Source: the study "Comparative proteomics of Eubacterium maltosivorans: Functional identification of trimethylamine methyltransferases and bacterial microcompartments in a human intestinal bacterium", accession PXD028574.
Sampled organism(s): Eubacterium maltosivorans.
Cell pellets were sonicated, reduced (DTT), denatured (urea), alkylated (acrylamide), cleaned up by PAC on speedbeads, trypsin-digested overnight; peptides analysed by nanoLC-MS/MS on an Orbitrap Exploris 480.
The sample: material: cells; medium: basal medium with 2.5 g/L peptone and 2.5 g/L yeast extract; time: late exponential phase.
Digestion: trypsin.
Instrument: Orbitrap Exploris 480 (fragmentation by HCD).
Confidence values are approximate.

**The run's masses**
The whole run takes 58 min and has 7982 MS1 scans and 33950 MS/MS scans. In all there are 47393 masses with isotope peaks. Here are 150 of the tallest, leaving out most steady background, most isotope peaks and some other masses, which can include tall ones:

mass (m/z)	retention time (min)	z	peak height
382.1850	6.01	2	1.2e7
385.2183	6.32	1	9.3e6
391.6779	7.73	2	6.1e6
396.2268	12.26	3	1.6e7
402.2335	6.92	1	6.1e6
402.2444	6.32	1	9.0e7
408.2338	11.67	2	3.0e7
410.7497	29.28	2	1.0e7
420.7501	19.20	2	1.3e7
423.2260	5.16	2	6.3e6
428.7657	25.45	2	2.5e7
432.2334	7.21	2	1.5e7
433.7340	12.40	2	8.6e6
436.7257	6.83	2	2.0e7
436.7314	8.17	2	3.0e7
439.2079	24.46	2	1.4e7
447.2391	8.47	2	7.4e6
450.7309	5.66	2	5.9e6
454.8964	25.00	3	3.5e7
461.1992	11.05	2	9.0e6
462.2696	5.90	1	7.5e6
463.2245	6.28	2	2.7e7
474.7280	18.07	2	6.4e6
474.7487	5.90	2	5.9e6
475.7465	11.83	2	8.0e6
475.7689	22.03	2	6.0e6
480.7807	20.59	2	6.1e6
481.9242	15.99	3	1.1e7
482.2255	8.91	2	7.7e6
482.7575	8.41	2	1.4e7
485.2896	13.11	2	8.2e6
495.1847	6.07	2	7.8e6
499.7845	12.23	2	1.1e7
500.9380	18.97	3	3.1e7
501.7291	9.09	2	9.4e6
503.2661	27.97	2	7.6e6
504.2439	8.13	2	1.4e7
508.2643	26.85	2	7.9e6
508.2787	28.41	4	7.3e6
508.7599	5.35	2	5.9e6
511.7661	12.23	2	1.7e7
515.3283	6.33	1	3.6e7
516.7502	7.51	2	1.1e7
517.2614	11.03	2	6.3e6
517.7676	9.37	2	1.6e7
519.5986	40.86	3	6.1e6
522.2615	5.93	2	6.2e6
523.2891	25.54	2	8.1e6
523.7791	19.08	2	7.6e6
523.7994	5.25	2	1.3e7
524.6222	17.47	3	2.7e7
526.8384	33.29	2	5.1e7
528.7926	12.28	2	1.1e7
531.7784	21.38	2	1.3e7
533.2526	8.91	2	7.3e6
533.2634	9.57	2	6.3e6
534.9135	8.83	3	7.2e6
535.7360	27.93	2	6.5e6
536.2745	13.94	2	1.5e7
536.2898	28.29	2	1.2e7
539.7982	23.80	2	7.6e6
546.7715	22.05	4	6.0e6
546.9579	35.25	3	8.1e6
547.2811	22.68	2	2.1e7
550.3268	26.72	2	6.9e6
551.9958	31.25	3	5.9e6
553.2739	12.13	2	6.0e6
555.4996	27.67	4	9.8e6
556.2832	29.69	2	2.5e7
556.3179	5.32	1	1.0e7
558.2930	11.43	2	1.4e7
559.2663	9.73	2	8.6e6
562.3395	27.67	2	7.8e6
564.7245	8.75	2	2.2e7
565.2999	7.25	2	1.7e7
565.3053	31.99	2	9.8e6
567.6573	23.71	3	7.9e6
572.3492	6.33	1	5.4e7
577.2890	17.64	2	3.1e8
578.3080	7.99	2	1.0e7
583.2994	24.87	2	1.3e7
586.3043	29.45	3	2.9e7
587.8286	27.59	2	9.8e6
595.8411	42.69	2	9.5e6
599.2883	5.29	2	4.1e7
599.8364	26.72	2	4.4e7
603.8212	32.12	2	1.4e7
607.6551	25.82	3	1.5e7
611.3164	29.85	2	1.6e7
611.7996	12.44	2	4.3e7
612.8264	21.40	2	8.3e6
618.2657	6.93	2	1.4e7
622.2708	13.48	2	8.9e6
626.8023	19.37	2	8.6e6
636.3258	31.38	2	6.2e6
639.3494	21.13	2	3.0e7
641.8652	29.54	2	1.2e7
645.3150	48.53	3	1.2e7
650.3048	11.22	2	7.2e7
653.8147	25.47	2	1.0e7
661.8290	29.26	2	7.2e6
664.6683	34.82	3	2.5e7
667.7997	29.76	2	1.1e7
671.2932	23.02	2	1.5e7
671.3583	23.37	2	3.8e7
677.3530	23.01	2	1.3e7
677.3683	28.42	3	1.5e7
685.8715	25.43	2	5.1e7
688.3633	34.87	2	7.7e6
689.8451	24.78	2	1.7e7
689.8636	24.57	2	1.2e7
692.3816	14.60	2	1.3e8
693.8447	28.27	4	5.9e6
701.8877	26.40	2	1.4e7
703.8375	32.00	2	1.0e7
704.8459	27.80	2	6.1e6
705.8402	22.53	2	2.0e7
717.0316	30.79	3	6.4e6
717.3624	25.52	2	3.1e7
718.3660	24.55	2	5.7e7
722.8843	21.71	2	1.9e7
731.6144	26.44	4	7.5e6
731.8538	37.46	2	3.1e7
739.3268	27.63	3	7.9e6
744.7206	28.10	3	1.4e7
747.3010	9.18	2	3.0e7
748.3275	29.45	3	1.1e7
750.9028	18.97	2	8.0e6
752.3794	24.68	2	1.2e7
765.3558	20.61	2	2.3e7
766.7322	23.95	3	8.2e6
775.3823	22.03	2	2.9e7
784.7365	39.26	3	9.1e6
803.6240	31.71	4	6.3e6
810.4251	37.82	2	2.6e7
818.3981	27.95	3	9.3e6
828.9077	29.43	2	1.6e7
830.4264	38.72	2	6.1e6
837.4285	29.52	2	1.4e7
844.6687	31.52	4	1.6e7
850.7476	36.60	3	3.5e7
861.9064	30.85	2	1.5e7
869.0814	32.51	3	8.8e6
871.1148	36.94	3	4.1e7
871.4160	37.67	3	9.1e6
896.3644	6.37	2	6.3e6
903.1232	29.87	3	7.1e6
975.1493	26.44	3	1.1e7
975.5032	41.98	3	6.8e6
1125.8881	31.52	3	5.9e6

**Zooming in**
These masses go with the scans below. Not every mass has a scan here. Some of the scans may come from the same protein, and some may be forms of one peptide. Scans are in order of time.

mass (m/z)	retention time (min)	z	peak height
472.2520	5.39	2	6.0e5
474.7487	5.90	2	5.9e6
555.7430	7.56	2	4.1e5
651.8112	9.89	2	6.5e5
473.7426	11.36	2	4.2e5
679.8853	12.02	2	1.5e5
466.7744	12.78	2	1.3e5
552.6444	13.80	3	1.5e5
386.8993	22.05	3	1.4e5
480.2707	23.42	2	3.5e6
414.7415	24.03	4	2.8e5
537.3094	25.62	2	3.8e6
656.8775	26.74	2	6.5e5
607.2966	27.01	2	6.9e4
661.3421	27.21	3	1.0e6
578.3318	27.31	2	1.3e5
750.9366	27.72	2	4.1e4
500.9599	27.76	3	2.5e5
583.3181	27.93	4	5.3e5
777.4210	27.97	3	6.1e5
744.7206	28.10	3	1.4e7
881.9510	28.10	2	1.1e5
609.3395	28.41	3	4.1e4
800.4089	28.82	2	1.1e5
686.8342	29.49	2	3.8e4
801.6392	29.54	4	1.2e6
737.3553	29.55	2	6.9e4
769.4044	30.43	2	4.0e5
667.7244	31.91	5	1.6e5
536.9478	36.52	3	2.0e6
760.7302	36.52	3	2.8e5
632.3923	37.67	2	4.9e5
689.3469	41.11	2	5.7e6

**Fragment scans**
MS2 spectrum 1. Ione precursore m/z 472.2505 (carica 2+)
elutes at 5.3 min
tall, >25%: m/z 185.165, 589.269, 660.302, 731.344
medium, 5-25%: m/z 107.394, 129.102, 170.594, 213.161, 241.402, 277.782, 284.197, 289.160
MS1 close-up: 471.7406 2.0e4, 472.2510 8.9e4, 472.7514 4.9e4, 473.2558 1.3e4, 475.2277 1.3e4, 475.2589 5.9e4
Annotation:
* 289.160 = y3
* 589.269 = y7
* 660.302 = y8
* 731.344 = y9
* 213.161 = b2
* 284.197 = b3
* 185.165 = a2
Peptide: VIAAGGADGGR (0.90)
Protein: phosphoenolpyruvate--glycerone phosphotransferase (CPZ25_014545, A0A4P9CCB3)

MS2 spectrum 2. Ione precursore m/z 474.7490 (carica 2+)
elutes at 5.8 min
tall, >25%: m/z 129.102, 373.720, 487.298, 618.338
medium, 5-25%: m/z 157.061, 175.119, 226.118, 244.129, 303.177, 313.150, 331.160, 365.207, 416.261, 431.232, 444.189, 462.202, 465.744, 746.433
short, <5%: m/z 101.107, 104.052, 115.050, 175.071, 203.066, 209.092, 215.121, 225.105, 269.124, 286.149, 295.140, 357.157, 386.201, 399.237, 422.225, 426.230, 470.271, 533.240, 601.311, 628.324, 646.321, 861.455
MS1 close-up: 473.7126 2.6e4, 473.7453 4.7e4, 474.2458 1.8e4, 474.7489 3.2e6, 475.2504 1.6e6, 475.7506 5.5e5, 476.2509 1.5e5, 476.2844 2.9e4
Annotation:
* 175.119 = y1
* 303.177 = y2
* 416.261 = y3
* 487.298 = y4
* 618.338 = y5
* 746.433 = y6
* 373.720 = y6++
* 861.455 = y7
* 431.232 = y7++
* 203.066 = b2
* 331.160 = b3
* 462.202 = b4
* 533.240 = b5
* 646.321 = b6
* 286.149 = y2-NH3
* 399.237 = y3-NH3
* 470.271 = y4-NH3
* 601.311 = y5-NH3
* 365.207 = y6-NH3++
* 422.225 = y7-H2O++
* 313.150 = b3-H2O
* 444.189 = b4-H2O
* 175.071 = a2
* 465.744 = parent-H2O++
* 244.129 = internal DK
* 101.107 = imm. K
* 104.052 = imm. M
Peptide: SDKMALQR (0.99)
Protein: Chaperone protein DnaK (dnaK, A0A4P9CEY8)

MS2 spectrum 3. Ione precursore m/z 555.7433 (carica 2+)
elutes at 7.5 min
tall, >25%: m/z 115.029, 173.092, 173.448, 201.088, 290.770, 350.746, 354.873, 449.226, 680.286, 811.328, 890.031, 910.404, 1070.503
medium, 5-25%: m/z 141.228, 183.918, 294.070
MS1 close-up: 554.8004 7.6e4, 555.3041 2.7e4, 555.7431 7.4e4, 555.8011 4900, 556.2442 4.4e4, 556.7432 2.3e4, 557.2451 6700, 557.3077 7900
Annotation:
* 680.286 = y5
* 811.328 = y6
* 910.404 = y7
* 201.088 = b2
* 173.092 = a2
Peptide: AEVMEEC[Propionamide]TK (0.35)
Protein: Sugar ABC transporter substrate-binding protein (CPZ25_011940, A0A4V1GM45), if the peptide is right

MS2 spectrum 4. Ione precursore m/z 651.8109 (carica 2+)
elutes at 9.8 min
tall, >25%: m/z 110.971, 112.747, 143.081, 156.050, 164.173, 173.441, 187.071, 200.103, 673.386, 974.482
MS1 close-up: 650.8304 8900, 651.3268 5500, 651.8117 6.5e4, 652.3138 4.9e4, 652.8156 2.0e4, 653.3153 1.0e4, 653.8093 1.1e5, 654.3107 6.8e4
Annotation:
* 673.386 = y6
* 974.482 = y9
* 143.081 = b2
* 200.103 = b3
* 187.071 = internal GE
Peptide: AAGEGEDVEAINK (0.90)
Protein: Chaperone protein DnaK (dnaK, A0A4P9CEY8)

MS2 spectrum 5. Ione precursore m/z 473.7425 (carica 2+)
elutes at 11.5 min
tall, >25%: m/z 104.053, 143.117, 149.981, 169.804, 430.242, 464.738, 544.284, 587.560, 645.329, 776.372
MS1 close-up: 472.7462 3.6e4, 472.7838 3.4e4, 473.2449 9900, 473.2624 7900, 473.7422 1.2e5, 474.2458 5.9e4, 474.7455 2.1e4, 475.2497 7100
Annotation:
* 430.242 = y4
* 544.284 = y5
* 645.329 = y6
* 776.372 = y7
* 143.117 = a2
* 464.738 = parent-H2O++
* 104.053 = imm. M
Peptide: GLMTNPTGR (0.99)
Protein: DNA-directed RNA polymerase subunit beta' (rpoC, A0A4P9C8M9)

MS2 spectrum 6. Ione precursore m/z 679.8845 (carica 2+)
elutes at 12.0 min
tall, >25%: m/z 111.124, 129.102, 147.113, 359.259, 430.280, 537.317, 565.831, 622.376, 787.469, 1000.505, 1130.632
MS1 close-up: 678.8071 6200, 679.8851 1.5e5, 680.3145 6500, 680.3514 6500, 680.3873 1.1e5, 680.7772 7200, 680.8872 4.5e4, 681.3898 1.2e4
Annotation:
* 147.113 = y1
* 359.259 = y3
* 787.469 = y7
* 537.317 = y10++
* 1130.632 = y11
* 565.831 = y11++
* 622.376 = y12++
* 1000.505 = b10
* 129.102 = y1-H2O
Peptide: DLGTGKSQNVVIK (0.99)
Protein: Chaperone protein DnaK (dnaK, A0A4P9CEY8)

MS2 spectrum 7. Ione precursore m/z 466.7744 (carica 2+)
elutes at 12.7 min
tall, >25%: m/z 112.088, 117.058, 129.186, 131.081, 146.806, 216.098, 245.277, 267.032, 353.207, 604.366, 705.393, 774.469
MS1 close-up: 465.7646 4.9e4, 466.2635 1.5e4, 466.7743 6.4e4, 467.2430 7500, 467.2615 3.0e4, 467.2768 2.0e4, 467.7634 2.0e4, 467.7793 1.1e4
Annotation:
* 604.366 = y6
* 774.469 = y8
* 216.098 = b3
* 131.081 = a2
Peptide: SAGLTAVSVK (0.90)
Protein: 23S rRNA (Guanosine(2251)-2'-O)-methyltransferase RlmB (CPZ25_010555, A0A4P9C8D2)

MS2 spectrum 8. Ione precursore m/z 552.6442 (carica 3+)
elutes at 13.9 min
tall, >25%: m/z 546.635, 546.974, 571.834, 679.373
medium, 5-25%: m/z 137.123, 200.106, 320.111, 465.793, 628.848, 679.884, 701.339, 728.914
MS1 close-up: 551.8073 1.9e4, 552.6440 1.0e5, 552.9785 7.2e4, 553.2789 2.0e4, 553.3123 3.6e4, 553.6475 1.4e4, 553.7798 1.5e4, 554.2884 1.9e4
Annotation:
* 465.793 = y8++
* 571.834 = y10++
* 628.848 = y11++
* 679.373 = y12++
* 728.914 = y13++
* 200.106 = b2
* 546.635 = parent-H2O+++
* 546.974 = parent-NH3+++
Peptide: QAVTNPDRTVASIKR (0.90)
Protein: Chaperone protein DnaK (dnaK, A0A4P9CEY8)

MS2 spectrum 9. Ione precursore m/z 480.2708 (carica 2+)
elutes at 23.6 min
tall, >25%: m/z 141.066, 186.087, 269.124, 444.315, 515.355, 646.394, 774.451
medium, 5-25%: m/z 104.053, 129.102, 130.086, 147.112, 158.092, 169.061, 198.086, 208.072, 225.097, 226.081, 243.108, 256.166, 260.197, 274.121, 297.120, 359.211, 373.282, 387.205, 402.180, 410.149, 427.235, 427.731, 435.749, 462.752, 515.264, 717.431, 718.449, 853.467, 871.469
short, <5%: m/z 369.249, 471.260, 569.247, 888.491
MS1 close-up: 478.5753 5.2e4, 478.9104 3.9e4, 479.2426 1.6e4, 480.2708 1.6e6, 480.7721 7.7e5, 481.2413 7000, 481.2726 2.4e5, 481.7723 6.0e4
Annotation:
* 147.112 = y1
* 260.197 = y2
* 373.282 = y3
* 444.315 = y4
* 515.355 = y5
* 646.394 = y6
* 717.431 = y7
* 774.451 = y8
* 888.491 = y9
* 186.087 = b2
* 243.108 = b3
* 129.102 = y1-H2O
* 130.086 = y1-NH3
* 871.469 = y9-NH3
* 169.061 = b2-NH3
* 225.097 = b3-H2O
* 226.081 = b3-NH3
* 297.120 = b4-NH3
* 569.247 = b7-H2O
* 158.092 = a2
* 471.260 = parent-H2O++
* 256.166 = internal AAL
* 274.121 = internal AMA
* 369.249 = internal AALL
* 387.205 = internal MAAL
* 104.053 = imm. M
Peptide: ANGAMAALLK (0.99)
Protein: Formate--tetrahydrofolate ligase (fhs, A0A4P9C900)

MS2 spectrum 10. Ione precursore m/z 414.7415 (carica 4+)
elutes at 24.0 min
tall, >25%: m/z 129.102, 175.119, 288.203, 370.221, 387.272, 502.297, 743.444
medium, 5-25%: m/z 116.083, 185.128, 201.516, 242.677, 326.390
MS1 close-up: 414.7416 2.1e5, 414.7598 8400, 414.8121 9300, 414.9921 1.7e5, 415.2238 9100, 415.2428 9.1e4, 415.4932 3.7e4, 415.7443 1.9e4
Annotation:
* 175.119 = y1
* 288.203 = y2
* 387.272 = y3
* 502.297 = y4
* 743.444 = y7
* 185.128 = internal IA
Peptide: QATKDAGKIAGLDVLR (0.90)
Protein: Chaperone protein DnaK (dnaK, A0A4P9CEY8)

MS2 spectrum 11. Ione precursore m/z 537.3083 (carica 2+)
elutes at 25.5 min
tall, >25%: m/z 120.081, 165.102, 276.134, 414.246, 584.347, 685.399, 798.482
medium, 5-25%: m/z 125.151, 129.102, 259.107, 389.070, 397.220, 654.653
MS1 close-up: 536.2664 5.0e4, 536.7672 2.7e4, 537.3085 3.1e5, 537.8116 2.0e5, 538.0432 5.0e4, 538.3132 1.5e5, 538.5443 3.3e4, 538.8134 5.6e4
Annotation:
* 414.246 = y4
* 584.347 = y6
* 685.399 = y7
* 798.482 = y8
* 276.134 = b2
* 397.220 = y4-NH3
* 259.107 = b2-NH3
* 120.081 = imm. F
Peptide: FQLTGIPAAR (0.90)
Protein: Chaperone protein DnaK (dnaK, A0A4P9CEY8)

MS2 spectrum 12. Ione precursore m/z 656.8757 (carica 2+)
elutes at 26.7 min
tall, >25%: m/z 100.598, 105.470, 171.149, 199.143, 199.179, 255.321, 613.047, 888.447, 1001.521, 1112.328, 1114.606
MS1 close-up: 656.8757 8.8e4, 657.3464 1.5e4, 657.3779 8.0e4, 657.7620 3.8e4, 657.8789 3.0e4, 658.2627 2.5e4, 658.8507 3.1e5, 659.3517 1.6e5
Annotation:
* 888.447 = y8
* 1001.521 = y9
* 1114.606 = y10
* 199.143 = b2
* 171.149 = a2
Peptide: VVLLEDVQNVGK (0.90)
Protein: Large ribosomal subunit protein bL9 (rplI, A0A4V1GM67)

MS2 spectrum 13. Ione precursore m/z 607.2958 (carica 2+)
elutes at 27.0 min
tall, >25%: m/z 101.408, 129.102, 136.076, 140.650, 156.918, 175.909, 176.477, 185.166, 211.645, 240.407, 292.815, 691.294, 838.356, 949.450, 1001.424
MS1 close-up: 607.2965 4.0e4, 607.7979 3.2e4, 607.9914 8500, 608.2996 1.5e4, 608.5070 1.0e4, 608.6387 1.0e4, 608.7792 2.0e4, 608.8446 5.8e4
Annotation:
* 691.294 = y6
* 838.356 = y7
* 1001.424 = y8
* 185.166 = a2
* 136.076 = imm. Y
Peptide: IVYFGPMGC[Propionamide]R (0.35)
Protein: S-ribosylhomocysteine lyase (CPZ25_007310, A0A4P9C6U7), if the peptide is right

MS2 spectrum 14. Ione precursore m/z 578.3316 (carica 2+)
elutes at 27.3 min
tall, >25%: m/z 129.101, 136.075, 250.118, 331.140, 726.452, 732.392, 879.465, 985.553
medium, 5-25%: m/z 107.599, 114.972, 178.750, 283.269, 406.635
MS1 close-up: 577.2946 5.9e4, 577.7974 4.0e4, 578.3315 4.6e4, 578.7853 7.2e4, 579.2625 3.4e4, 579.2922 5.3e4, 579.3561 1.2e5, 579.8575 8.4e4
Annotation:
* 726.452 = y6
* 985.553 = y9
* 331.140 = b4
Peptide: VACGVPIEIVR (0.90)
Protein: Sugar ABC transporter substrate-binding protein (CPZ25_011940, A0A4V1GM45)

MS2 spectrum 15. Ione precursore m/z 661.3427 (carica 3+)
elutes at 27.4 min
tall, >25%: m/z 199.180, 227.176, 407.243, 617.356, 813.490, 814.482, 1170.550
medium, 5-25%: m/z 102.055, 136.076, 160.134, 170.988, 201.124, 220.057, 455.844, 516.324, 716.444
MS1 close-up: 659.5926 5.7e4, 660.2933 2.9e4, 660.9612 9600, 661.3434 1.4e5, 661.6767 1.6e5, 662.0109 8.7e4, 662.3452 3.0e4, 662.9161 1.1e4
Annotation:
* 516.324 = y5
* 617.356 = y6
* 716.444 = y7
* 813.490 = y8
* 407.243 = y8++
* 227.176 = b2
* 199.180 = a2
* 201.124 = internal VT
* 102.055 = imm. E
* 136.076 = imm. Y
Peptide: IIVGYTYDDEPVTAGQLK (0.90)
Protein: Formate--tetrahydrofolate ligase (fhs, A0A4P9C900)

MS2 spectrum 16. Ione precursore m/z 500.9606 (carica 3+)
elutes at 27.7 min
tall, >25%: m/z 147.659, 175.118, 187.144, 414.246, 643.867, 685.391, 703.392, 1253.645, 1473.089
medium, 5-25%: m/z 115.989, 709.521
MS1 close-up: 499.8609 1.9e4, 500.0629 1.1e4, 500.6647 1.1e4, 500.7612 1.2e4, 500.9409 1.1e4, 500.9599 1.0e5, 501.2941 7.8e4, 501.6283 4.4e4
Against scan 11, the neutral mass is about 427.26 Da heavier. Recurring here: that scan's y4 and y7. Shifted by that mass: scan 11's b2 to 703.392 (b6 here).
Annotation:
* 175.118 = y1
* 414.246 = y4
* 685.391 = y7
* 643.867 = y12++
* 703.392 = b6
* 187.144 = a2
Peptide: TLGRFQLTGIPAAR (0.90)
Protein: Chaperone protein DnaK (dnaK, A0A4P9CEY8)

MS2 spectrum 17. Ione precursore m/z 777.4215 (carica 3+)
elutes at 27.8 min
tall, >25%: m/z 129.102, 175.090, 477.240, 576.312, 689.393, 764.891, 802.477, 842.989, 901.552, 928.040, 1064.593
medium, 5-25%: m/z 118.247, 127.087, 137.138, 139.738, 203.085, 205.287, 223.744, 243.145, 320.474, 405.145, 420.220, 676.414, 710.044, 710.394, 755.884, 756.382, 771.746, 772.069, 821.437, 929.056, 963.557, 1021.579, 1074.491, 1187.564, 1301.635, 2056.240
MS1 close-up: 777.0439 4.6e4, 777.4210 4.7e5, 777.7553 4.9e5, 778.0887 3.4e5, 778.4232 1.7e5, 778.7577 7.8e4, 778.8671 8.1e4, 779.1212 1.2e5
Annotation:
* 420.220 = y4
* 477.240 = y5
* 576.312 = y6
* 689.393 = y7
* 802.477 = y8
* 901.552 = y9
* 842.989 = y16++
* 928.040 = y18++
* 963.557 = y19++
* 1064.593 = y21++
* 203.085 = b2
* 405.145 = b4
* 1074.491 = b11
* 1187.564 = b12
* 1301.635 = b13
* 764.891 = b15++
* 821.437 = b16++
* 755.884 = b15-H2O++
* 756.382 = b15-NH3++
* 175.090 = a2
* 771.746 = parent-NH3+++
* 243.145 = internal KN
Peptide: AMSDAGLGKNELNKVILVGGSTR (0.99)
Protein: Chaperone protein DnaK (dnaK, A0A4P9CEY8)

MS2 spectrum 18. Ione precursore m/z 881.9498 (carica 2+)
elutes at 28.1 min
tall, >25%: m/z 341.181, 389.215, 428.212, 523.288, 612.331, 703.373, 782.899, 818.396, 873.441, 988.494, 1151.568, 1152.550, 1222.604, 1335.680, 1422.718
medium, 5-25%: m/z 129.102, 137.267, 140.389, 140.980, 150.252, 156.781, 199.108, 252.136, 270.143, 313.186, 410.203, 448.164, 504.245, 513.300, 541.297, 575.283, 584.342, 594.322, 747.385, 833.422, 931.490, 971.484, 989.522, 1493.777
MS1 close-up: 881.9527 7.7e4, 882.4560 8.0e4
Annotation:
* 389.215 = y3
* 504.245 = y4
* 575.283 = y5
* 703.373 = y6
* 818.396 = y7
* 931.490 = y8
* 988.494 = y9
* 1151.568 = y10
* 1222.604 = y11
* 1335.680 = y12
* 1422.718 = y13
* 1493.777 = y14
* 747.385 = y14++
* 782.899 = y15++
* 833.422 = y16++
* 199.108 = b2
* 270.143 = b3
* 341.181 = b4
* 428.212 = b5
* 541.297 = b6
* 612.331 = b7
* 129.102 = y1-H2O
* 971.484 = y9-NH3
* 252.136 = b3-H2O
* 410.203 = b5-H2O
* 523.288 = b6-H2O
* 594.322 = b7-H2O
* 313.186 = a4
* 513.300 = a6
* 584.342 = a7
* 873.441 = parent-NH3++
Peptide: PTAASLAYGLDKADNQK (0.99)
Protein: Chaperone protein DnaK (dnaK, A0A4P9CEY8)

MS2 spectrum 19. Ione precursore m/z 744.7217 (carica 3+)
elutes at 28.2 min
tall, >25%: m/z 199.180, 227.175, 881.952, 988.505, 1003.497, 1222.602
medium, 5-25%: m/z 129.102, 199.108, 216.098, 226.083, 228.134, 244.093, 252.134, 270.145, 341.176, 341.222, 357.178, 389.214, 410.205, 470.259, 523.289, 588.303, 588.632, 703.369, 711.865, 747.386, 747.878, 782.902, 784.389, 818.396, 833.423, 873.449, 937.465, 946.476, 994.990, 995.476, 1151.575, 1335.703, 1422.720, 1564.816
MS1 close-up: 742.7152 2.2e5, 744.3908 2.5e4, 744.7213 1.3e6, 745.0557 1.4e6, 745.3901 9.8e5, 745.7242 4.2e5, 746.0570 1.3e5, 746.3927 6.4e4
Against scan 18, this peptide measures about 469.26 Da heavier. The two peak together, so the shorter may have broken off the longer in the ion source. Shared peaks include that scan's y9, y10, y11, y12, y13, y14++, y15++ and y16++.
Annotation:
* 389.214 = y3
* 703.369 = y6
* 818.396 = y7
* 988.505 = y9
* 1151.575 = y10
* 1222.602 = y11
* 1335.703 = y12
* 1422.720 = y13
* 711.865 = y13++
* 747.386 = y14++
* 1564.816 = y15
* 782.902 = y15++
* 833.423 = y16++
* 881.952 = y17++
* 946.476 = y18++
* 1003.497 = y19++
* 227.175 = b2
* 341.222 = b3
* 470.259 = b4
* 129.102 = y1-H2O
* 873.449 = y17-NH3++
* 937.465 = y18-H2O++
* 994.990 = y19-NH3++
* 199.180 = a2
* 199.108 = internal PT
* 216.098 = internal NE-CO
* 226.083 = internal NE-H2O
* 228.134 = internal IN
* 244.093 = internal NE
* 252.134 = internal PTA-H2O
* 270.145 = internal PTA
* 357.178 = internal INE
Peptide: IINEPTAASLAYGLDKADNQK (0.99)
Protein: Chaperone protein DnaK (dnaK, A0A4P9CEY8)

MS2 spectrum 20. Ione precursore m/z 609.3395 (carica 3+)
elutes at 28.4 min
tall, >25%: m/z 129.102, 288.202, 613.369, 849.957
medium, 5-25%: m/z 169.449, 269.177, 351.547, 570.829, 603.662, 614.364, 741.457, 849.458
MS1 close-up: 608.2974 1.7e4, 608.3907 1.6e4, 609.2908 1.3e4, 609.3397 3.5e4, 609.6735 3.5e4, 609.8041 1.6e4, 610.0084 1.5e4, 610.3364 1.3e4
Annotation:
* 288.202 = y2
* 613.369 = y5
* 741.457 = y6
* 570.829 = y10++
* 849.458 = y15++
* 603.662 = parent-NH3+++
* 849.957 = y15++ M+1
Peptide: KSDIEIAQEAKPLDIR (0.90)
Protein: Formate--tetrahydrofolate ligase (fhs, A0A4P9C900)

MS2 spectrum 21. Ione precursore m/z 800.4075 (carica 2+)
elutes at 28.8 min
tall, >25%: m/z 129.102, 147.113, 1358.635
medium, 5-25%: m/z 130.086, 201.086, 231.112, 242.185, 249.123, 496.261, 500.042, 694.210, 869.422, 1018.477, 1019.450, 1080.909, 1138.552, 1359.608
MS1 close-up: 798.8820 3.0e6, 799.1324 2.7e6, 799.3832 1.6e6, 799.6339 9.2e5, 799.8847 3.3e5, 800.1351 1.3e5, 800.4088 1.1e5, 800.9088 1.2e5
Annotation:
* 147.113 = y1
* 496.261 = y3
* 1358.635 = y10
* 242.185 = b2
* 129.102 = y1-H2O
* 130.086 = y1-NH3
Peptide: LKDVDIYEQWYK (0.90)
Protein: N-acetyl-gamma-glutamyl-phosphate reductase (argC, A0A4P9C4X8)

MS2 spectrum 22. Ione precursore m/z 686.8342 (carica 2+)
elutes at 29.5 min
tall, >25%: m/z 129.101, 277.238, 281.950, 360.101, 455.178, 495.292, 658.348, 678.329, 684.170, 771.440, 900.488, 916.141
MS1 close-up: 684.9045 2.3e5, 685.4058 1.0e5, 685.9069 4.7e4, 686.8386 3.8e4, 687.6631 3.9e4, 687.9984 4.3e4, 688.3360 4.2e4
Annotation:
* 495.292 = y4
* 658.348 = y5
* 771.440 = y6
* 900.488 = y7
* 360.101 = b3
* 129.101 = y1-H2O
* 455.178 = b4-H2O
* 678.329 = parent-NH3++
Peptide: EDDLELYGKYK (0.99)
Protein: Formate--tetrahydrofolate ligase (fhs, A0A4P9C900)

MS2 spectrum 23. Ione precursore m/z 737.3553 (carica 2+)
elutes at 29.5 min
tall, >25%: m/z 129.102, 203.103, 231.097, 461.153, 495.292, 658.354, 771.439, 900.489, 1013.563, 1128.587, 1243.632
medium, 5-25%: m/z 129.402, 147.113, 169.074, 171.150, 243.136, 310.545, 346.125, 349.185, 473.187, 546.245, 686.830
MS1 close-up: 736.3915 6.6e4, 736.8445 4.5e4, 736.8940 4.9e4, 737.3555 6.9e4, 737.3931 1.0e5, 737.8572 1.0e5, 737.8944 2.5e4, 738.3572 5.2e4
Relative to scan 22, this peptide measures about 101.04 Da heavier. The peaks in common include that scan's y4, y5, y6 and y7. Shifted by that mass: that scan's b3 to 461.153 (b4 here).
Annotation:
* 147.113 = y1
* 495.292 = y4
* 658.354 = y5
* 771.439 = y6
* 900.489 = y7
* 1013.563 = y8
* 1128.587 = y9
* 1243.632 = y10
* 686.830 = y11++
* 231.097 = b2
* 346.125 = b3
* 461.153 = b4
* 129.102 = y1-H2O
* 203.103 = a2
* 243.136 = internal LE
* 349.185 = internal YGK
* 473.187 = internal EDDL
Peptide: TEDDLELYGKYK (0.99)
Protein: Formate--tetrahydrofolate ligase (fhs, A0A4P9C900)

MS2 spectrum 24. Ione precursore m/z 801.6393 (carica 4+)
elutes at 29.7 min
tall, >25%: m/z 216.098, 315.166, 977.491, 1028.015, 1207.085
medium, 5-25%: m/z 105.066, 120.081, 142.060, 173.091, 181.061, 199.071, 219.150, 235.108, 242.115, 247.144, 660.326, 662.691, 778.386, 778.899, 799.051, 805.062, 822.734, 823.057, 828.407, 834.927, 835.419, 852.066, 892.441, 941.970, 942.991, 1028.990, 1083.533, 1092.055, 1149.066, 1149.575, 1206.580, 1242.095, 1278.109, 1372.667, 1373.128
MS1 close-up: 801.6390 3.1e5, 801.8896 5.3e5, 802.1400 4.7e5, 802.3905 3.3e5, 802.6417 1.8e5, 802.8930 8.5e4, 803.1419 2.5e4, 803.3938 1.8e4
Annotation:
* 892.441 = y8
* 660.326 = y12++
* 778.386 = y14++
* 834.927 = y15++
* 941.970 = y17++
* 977.491 = y18++
* 1028.015 = y19++
* 1149.066 = y21++
* 1206.580 = y22++
* 1242.095 = y23++
* 828.407 = y23+++
* 216.098 = b2
* 315.166 = b3
* 1092.055 = b21++
* 199.071 = b2-NH3
* 1083.533 = b21-NH3++
* 173.091 = internal TA
* 219.150 = internal VF-CO
* 235.108 = internal FS
* 247.144 = internal VF
* 120.081 = imm. F
* 1149.575 = y21++ M+1
* 1207.085 = y22++ M+1
Peptide: SQVFSTAADNQTAVDIHVLQGEREMASGNK (0.90)
Protein: Chaperone protein DnaK (dnaK, A0A4P9CEY8)

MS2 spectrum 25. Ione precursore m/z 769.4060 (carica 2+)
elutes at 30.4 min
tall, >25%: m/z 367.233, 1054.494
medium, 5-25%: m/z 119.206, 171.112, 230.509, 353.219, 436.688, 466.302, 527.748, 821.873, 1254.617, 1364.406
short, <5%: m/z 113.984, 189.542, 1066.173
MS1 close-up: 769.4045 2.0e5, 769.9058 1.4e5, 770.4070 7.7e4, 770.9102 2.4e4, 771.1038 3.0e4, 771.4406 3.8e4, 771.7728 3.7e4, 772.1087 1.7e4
Annotation:
* 1054.494 = y9
* 527.748 = y9++
* 1254.617 = y11
* 171.112 = b2
* 367.233 = b4-H2O
* 466.302 = b5-H2O
Peptide: AVITVPAYFSDAQR (0.60)
Protein: Chaperone protein DnaK (dnaK, A0A4P9CEY8), if the peptide is right

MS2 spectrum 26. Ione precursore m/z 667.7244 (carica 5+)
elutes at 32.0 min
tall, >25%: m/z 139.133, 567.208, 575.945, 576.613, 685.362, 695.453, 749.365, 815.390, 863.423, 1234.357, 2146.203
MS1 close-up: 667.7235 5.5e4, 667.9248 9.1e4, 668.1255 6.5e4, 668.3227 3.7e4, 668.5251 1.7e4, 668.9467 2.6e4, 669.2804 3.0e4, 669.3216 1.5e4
Annotation:
* 695.453 = y6
* 749.365 = y12++
* 863.423 = y14++
* 575.945 = y14+++
Peptide: YAEEALKYNLDGLEPMEDYEEHPPKVVR (0.60)
Protein: Ribosome hibernation promoting factor (raiA, A0A4P9CE77), if the peptide is right

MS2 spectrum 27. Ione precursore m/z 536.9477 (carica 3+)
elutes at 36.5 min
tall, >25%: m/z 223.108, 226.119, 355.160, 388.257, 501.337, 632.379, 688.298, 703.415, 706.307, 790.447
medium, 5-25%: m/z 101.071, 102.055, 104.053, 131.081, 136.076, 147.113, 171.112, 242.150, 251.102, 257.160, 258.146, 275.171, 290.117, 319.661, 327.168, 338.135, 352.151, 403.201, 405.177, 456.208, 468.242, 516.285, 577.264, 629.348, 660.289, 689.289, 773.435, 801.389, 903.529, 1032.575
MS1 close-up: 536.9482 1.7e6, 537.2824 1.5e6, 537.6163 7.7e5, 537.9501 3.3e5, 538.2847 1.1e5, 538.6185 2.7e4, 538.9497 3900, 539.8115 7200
Annotation:
* 147.113 = y1
* 275.171 = y2
* 388.257 = y3
* 501.337 = y4
* 632.379 = y5
* 703.415 = y6
* 790.447 = y7
* 903.529 = y8
* 1032.575 = y9
* 629.348 = y11++
* 251.102 = b2
* 352.151 = b3
* 577.264 = b5
* 706.307 = b6
* 257.160 = y2-H2O
* 258.146 = y2-NH3
* 688.298 = b6-H2O
* 801.389 = b7-H2O
* 223.108 = a2
* 226.119 = internal PQ
* 242.150 = internal LQ
* 290.117 = internal SAM
* 327.168 = internal TPQ
* 355.160 = internal PQE
* 403.201 = internal ISAM
* 456.208 = internal TPQE
* 468.242 = internal PQEI
* 101.071 = imm. Q
* 102.055 = imm. E
* 104.053 = imm. M
* 136.076 = imm. Y
Peptide: SYTPQEISAMILQK (0.99)
Protein: Chaperone protein DnaK (dnaK, A0A4P9CEY8)

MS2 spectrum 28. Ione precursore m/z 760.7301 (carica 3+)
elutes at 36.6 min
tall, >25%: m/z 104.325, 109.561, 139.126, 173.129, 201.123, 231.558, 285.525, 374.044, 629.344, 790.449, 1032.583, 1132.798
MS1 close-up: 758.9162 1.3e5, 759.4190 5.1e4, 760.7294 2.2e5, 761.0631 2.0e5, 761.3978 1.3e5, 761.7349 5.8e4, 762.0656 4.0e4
Compared with scan 27, the neutral mass is about 671.35 Da heavier. The peaks in common include that scan's y7, y9 and y11++.
Annotation:
* 790.449 = y7
* 1032.583 = y9
* 629.344 = y11++
* 201.123 = b2
* 173.129 = a2
Peptide: VTIDDKSYTPQEISAMILQK (0.60)
Protein: Chaperone protein DnaK (dnaK, A0A4P9CEY8), if the peptide is right

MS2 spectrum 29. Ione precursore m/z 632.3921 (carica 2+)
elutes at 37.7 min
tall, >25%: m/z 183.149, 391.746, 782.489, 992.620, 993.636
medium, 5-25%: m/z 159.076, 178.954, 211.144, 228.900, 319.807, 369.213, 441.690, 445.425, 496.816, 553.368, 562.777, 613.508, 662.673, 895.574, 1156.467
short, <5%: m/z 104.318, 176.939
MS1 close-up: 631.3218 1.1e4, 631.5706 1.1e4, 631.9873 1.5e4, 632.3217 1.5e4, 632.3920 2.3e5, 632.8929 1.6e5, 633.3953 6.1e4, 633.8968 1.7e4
Annotation:
* 782.489 = y7
* 391.746 = y7++
* 895.574 = y8
* 992.620 = y9
* 496.816 = y9++
* 159.076 = b2
* 369.213 = b4
* 183.149 = internal LP-CO
* 211.144 = internal LP
Peptide: SALPLPLNLGIR (0.90)
Protein: FAA hydrolase family protein (CPZ25_011075, A0A4P9C8E9)

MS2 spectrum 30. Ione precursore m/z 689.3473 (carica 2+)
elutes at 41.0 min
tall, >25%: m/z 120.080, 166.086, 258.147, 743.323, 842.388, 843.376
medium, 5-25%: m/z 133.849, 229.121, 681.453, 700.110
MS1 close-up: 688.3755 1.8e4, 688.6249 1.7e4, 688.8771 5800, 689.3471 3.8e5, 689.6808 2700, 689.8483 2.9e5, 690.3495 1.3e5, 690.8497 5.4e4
Annotation:
* 166.086 = y1
* 229.121 = b2
* 743.323 = b7
* 842.388 = b8
* 258.147 = internal ISG
* 120.080 = imm. F
Peptide: IDVDENGVISGLF (0.90)
Protein: Formate--tetrahydrofolate ligase (fhs, A0A4P9C900)

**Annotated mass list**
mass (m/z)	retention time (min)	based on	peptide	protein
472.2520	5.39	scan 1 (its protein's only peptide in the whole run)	VIAAGGADGGR	phosphoenolpyruvate--glycerone phosphotransferase (A0A4P9CCB3) (rests on one peptide)
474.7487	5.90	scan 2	SDKMALQR	dnaK
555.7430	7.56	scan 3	AEVMEEC[Propionamide]TK (only a guess)	Sugar ABC transporter substrate-binding protein (A0A4V1GM45), if the peptide is right
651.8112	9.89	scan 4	AAGEGEDVEAINK	dnaK
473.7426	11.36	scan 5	GLMTNPTGR	rpoC
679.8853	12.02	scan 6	DLGTGKSQNVVIK	dnaK
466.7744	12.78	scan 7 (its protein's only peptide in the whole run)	SAGLTAVSVK	23S rRNA (Guanosine(2251)-2'-O)-methyltransferase RlmB (A0A4P9C8D2) (rests on one peptide)
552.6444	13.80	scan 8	QAVTNPDRTVASIKR	dnaK
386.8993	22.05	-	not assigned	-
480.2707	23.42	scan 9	ANGAMAALLK	fhs
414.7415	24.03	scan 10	QATKDAGKIAGLDVLR	dnaK
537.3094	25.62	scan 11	FQLTGIPAAR	dnaK
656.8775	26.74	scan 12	VVLLEDVQNVGK	rplI
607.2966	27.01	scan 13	IVYFGPMGC[Propionamide]R (only a guess)	S-ribosylhomocysteine lyase (A0A4P9C6U7), if the peptide is right
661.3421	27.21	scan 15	IIVGYTYDDEPVTAGQLK	fhs
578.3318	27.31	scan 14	VACGVPIEIVR	Sugar ABC transporter substrate-binding protein (A0A4V1GM45)
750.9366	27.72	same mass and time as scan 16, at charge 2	TLGRFQLTGIPAAR	dnaK
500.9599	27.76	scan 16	TLGRFQLTGIPAAR	dnaK
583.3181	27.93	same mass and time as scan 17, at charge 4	AMSDAGLGKNELNKVILVGGSTR	dnaK
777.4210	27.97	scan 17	AMSDAGLGKNELNKVILVGGSTR	dnaK
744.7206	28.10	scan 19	IINEPTAASLAYGLDKADNQK	dnaK
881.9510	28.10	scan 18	PTAASLAYGLDKADNQK	dnaK
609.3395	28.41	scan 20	KSDIEIAQEAKPLDIR	fhs
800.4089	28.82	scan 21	LKDVDIYEQWYK	argC
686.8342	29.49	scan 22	EDDLELYGKYK	fhs
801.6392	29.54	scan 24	SQVFSTAADNQTAVDIHVLQGEREMASGNK	dnaK
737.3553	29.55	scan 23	TEDDLELYGKYK	fhs
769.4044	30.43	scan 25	AVITVPAYFSDAQR (uncertain)	dnaK, if the peptide is right
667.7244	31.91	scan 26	YAEEALKYNLDGLEPMEDYEEHPPKVVR (uncertain)	raiA, if the peptide is right
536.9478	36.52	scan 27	SYTPQEISAMILQK	dnaK
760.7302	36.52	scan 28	VTIDDKSYTPQEISAMILQK (uncertain)	dnaK, if the peptide is right
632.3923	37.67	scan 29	SALPLPLNLGIR	FAA hydrolase family protein (A0A4P9C8E9)
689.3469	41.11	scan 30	IDVDENGVISGLF	fhs

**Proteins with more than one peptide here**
- Scans 2, 4, 6, 8, 10, 11, 16, 17, 18, 19, 24 and 27: 12 peptides of Chaperone protein DnaK (dnaK, A0A4P9CEY8). These scans cover residues 59-73, 87-100, 130-166, 227-234, 296-318, 396-439, 463-475 and 547-559 of its 611 residues. Scans 25 and 28 may belong here too.
- Scans 9, 15, 20, 22, 23 and 30: 6 peptides of Formate--tetrahydrofolate ligase (fhs, A0A4P9C900). These scans cover residues 4-19, 28-39, 223-250 and 547-559 of its 559 residues.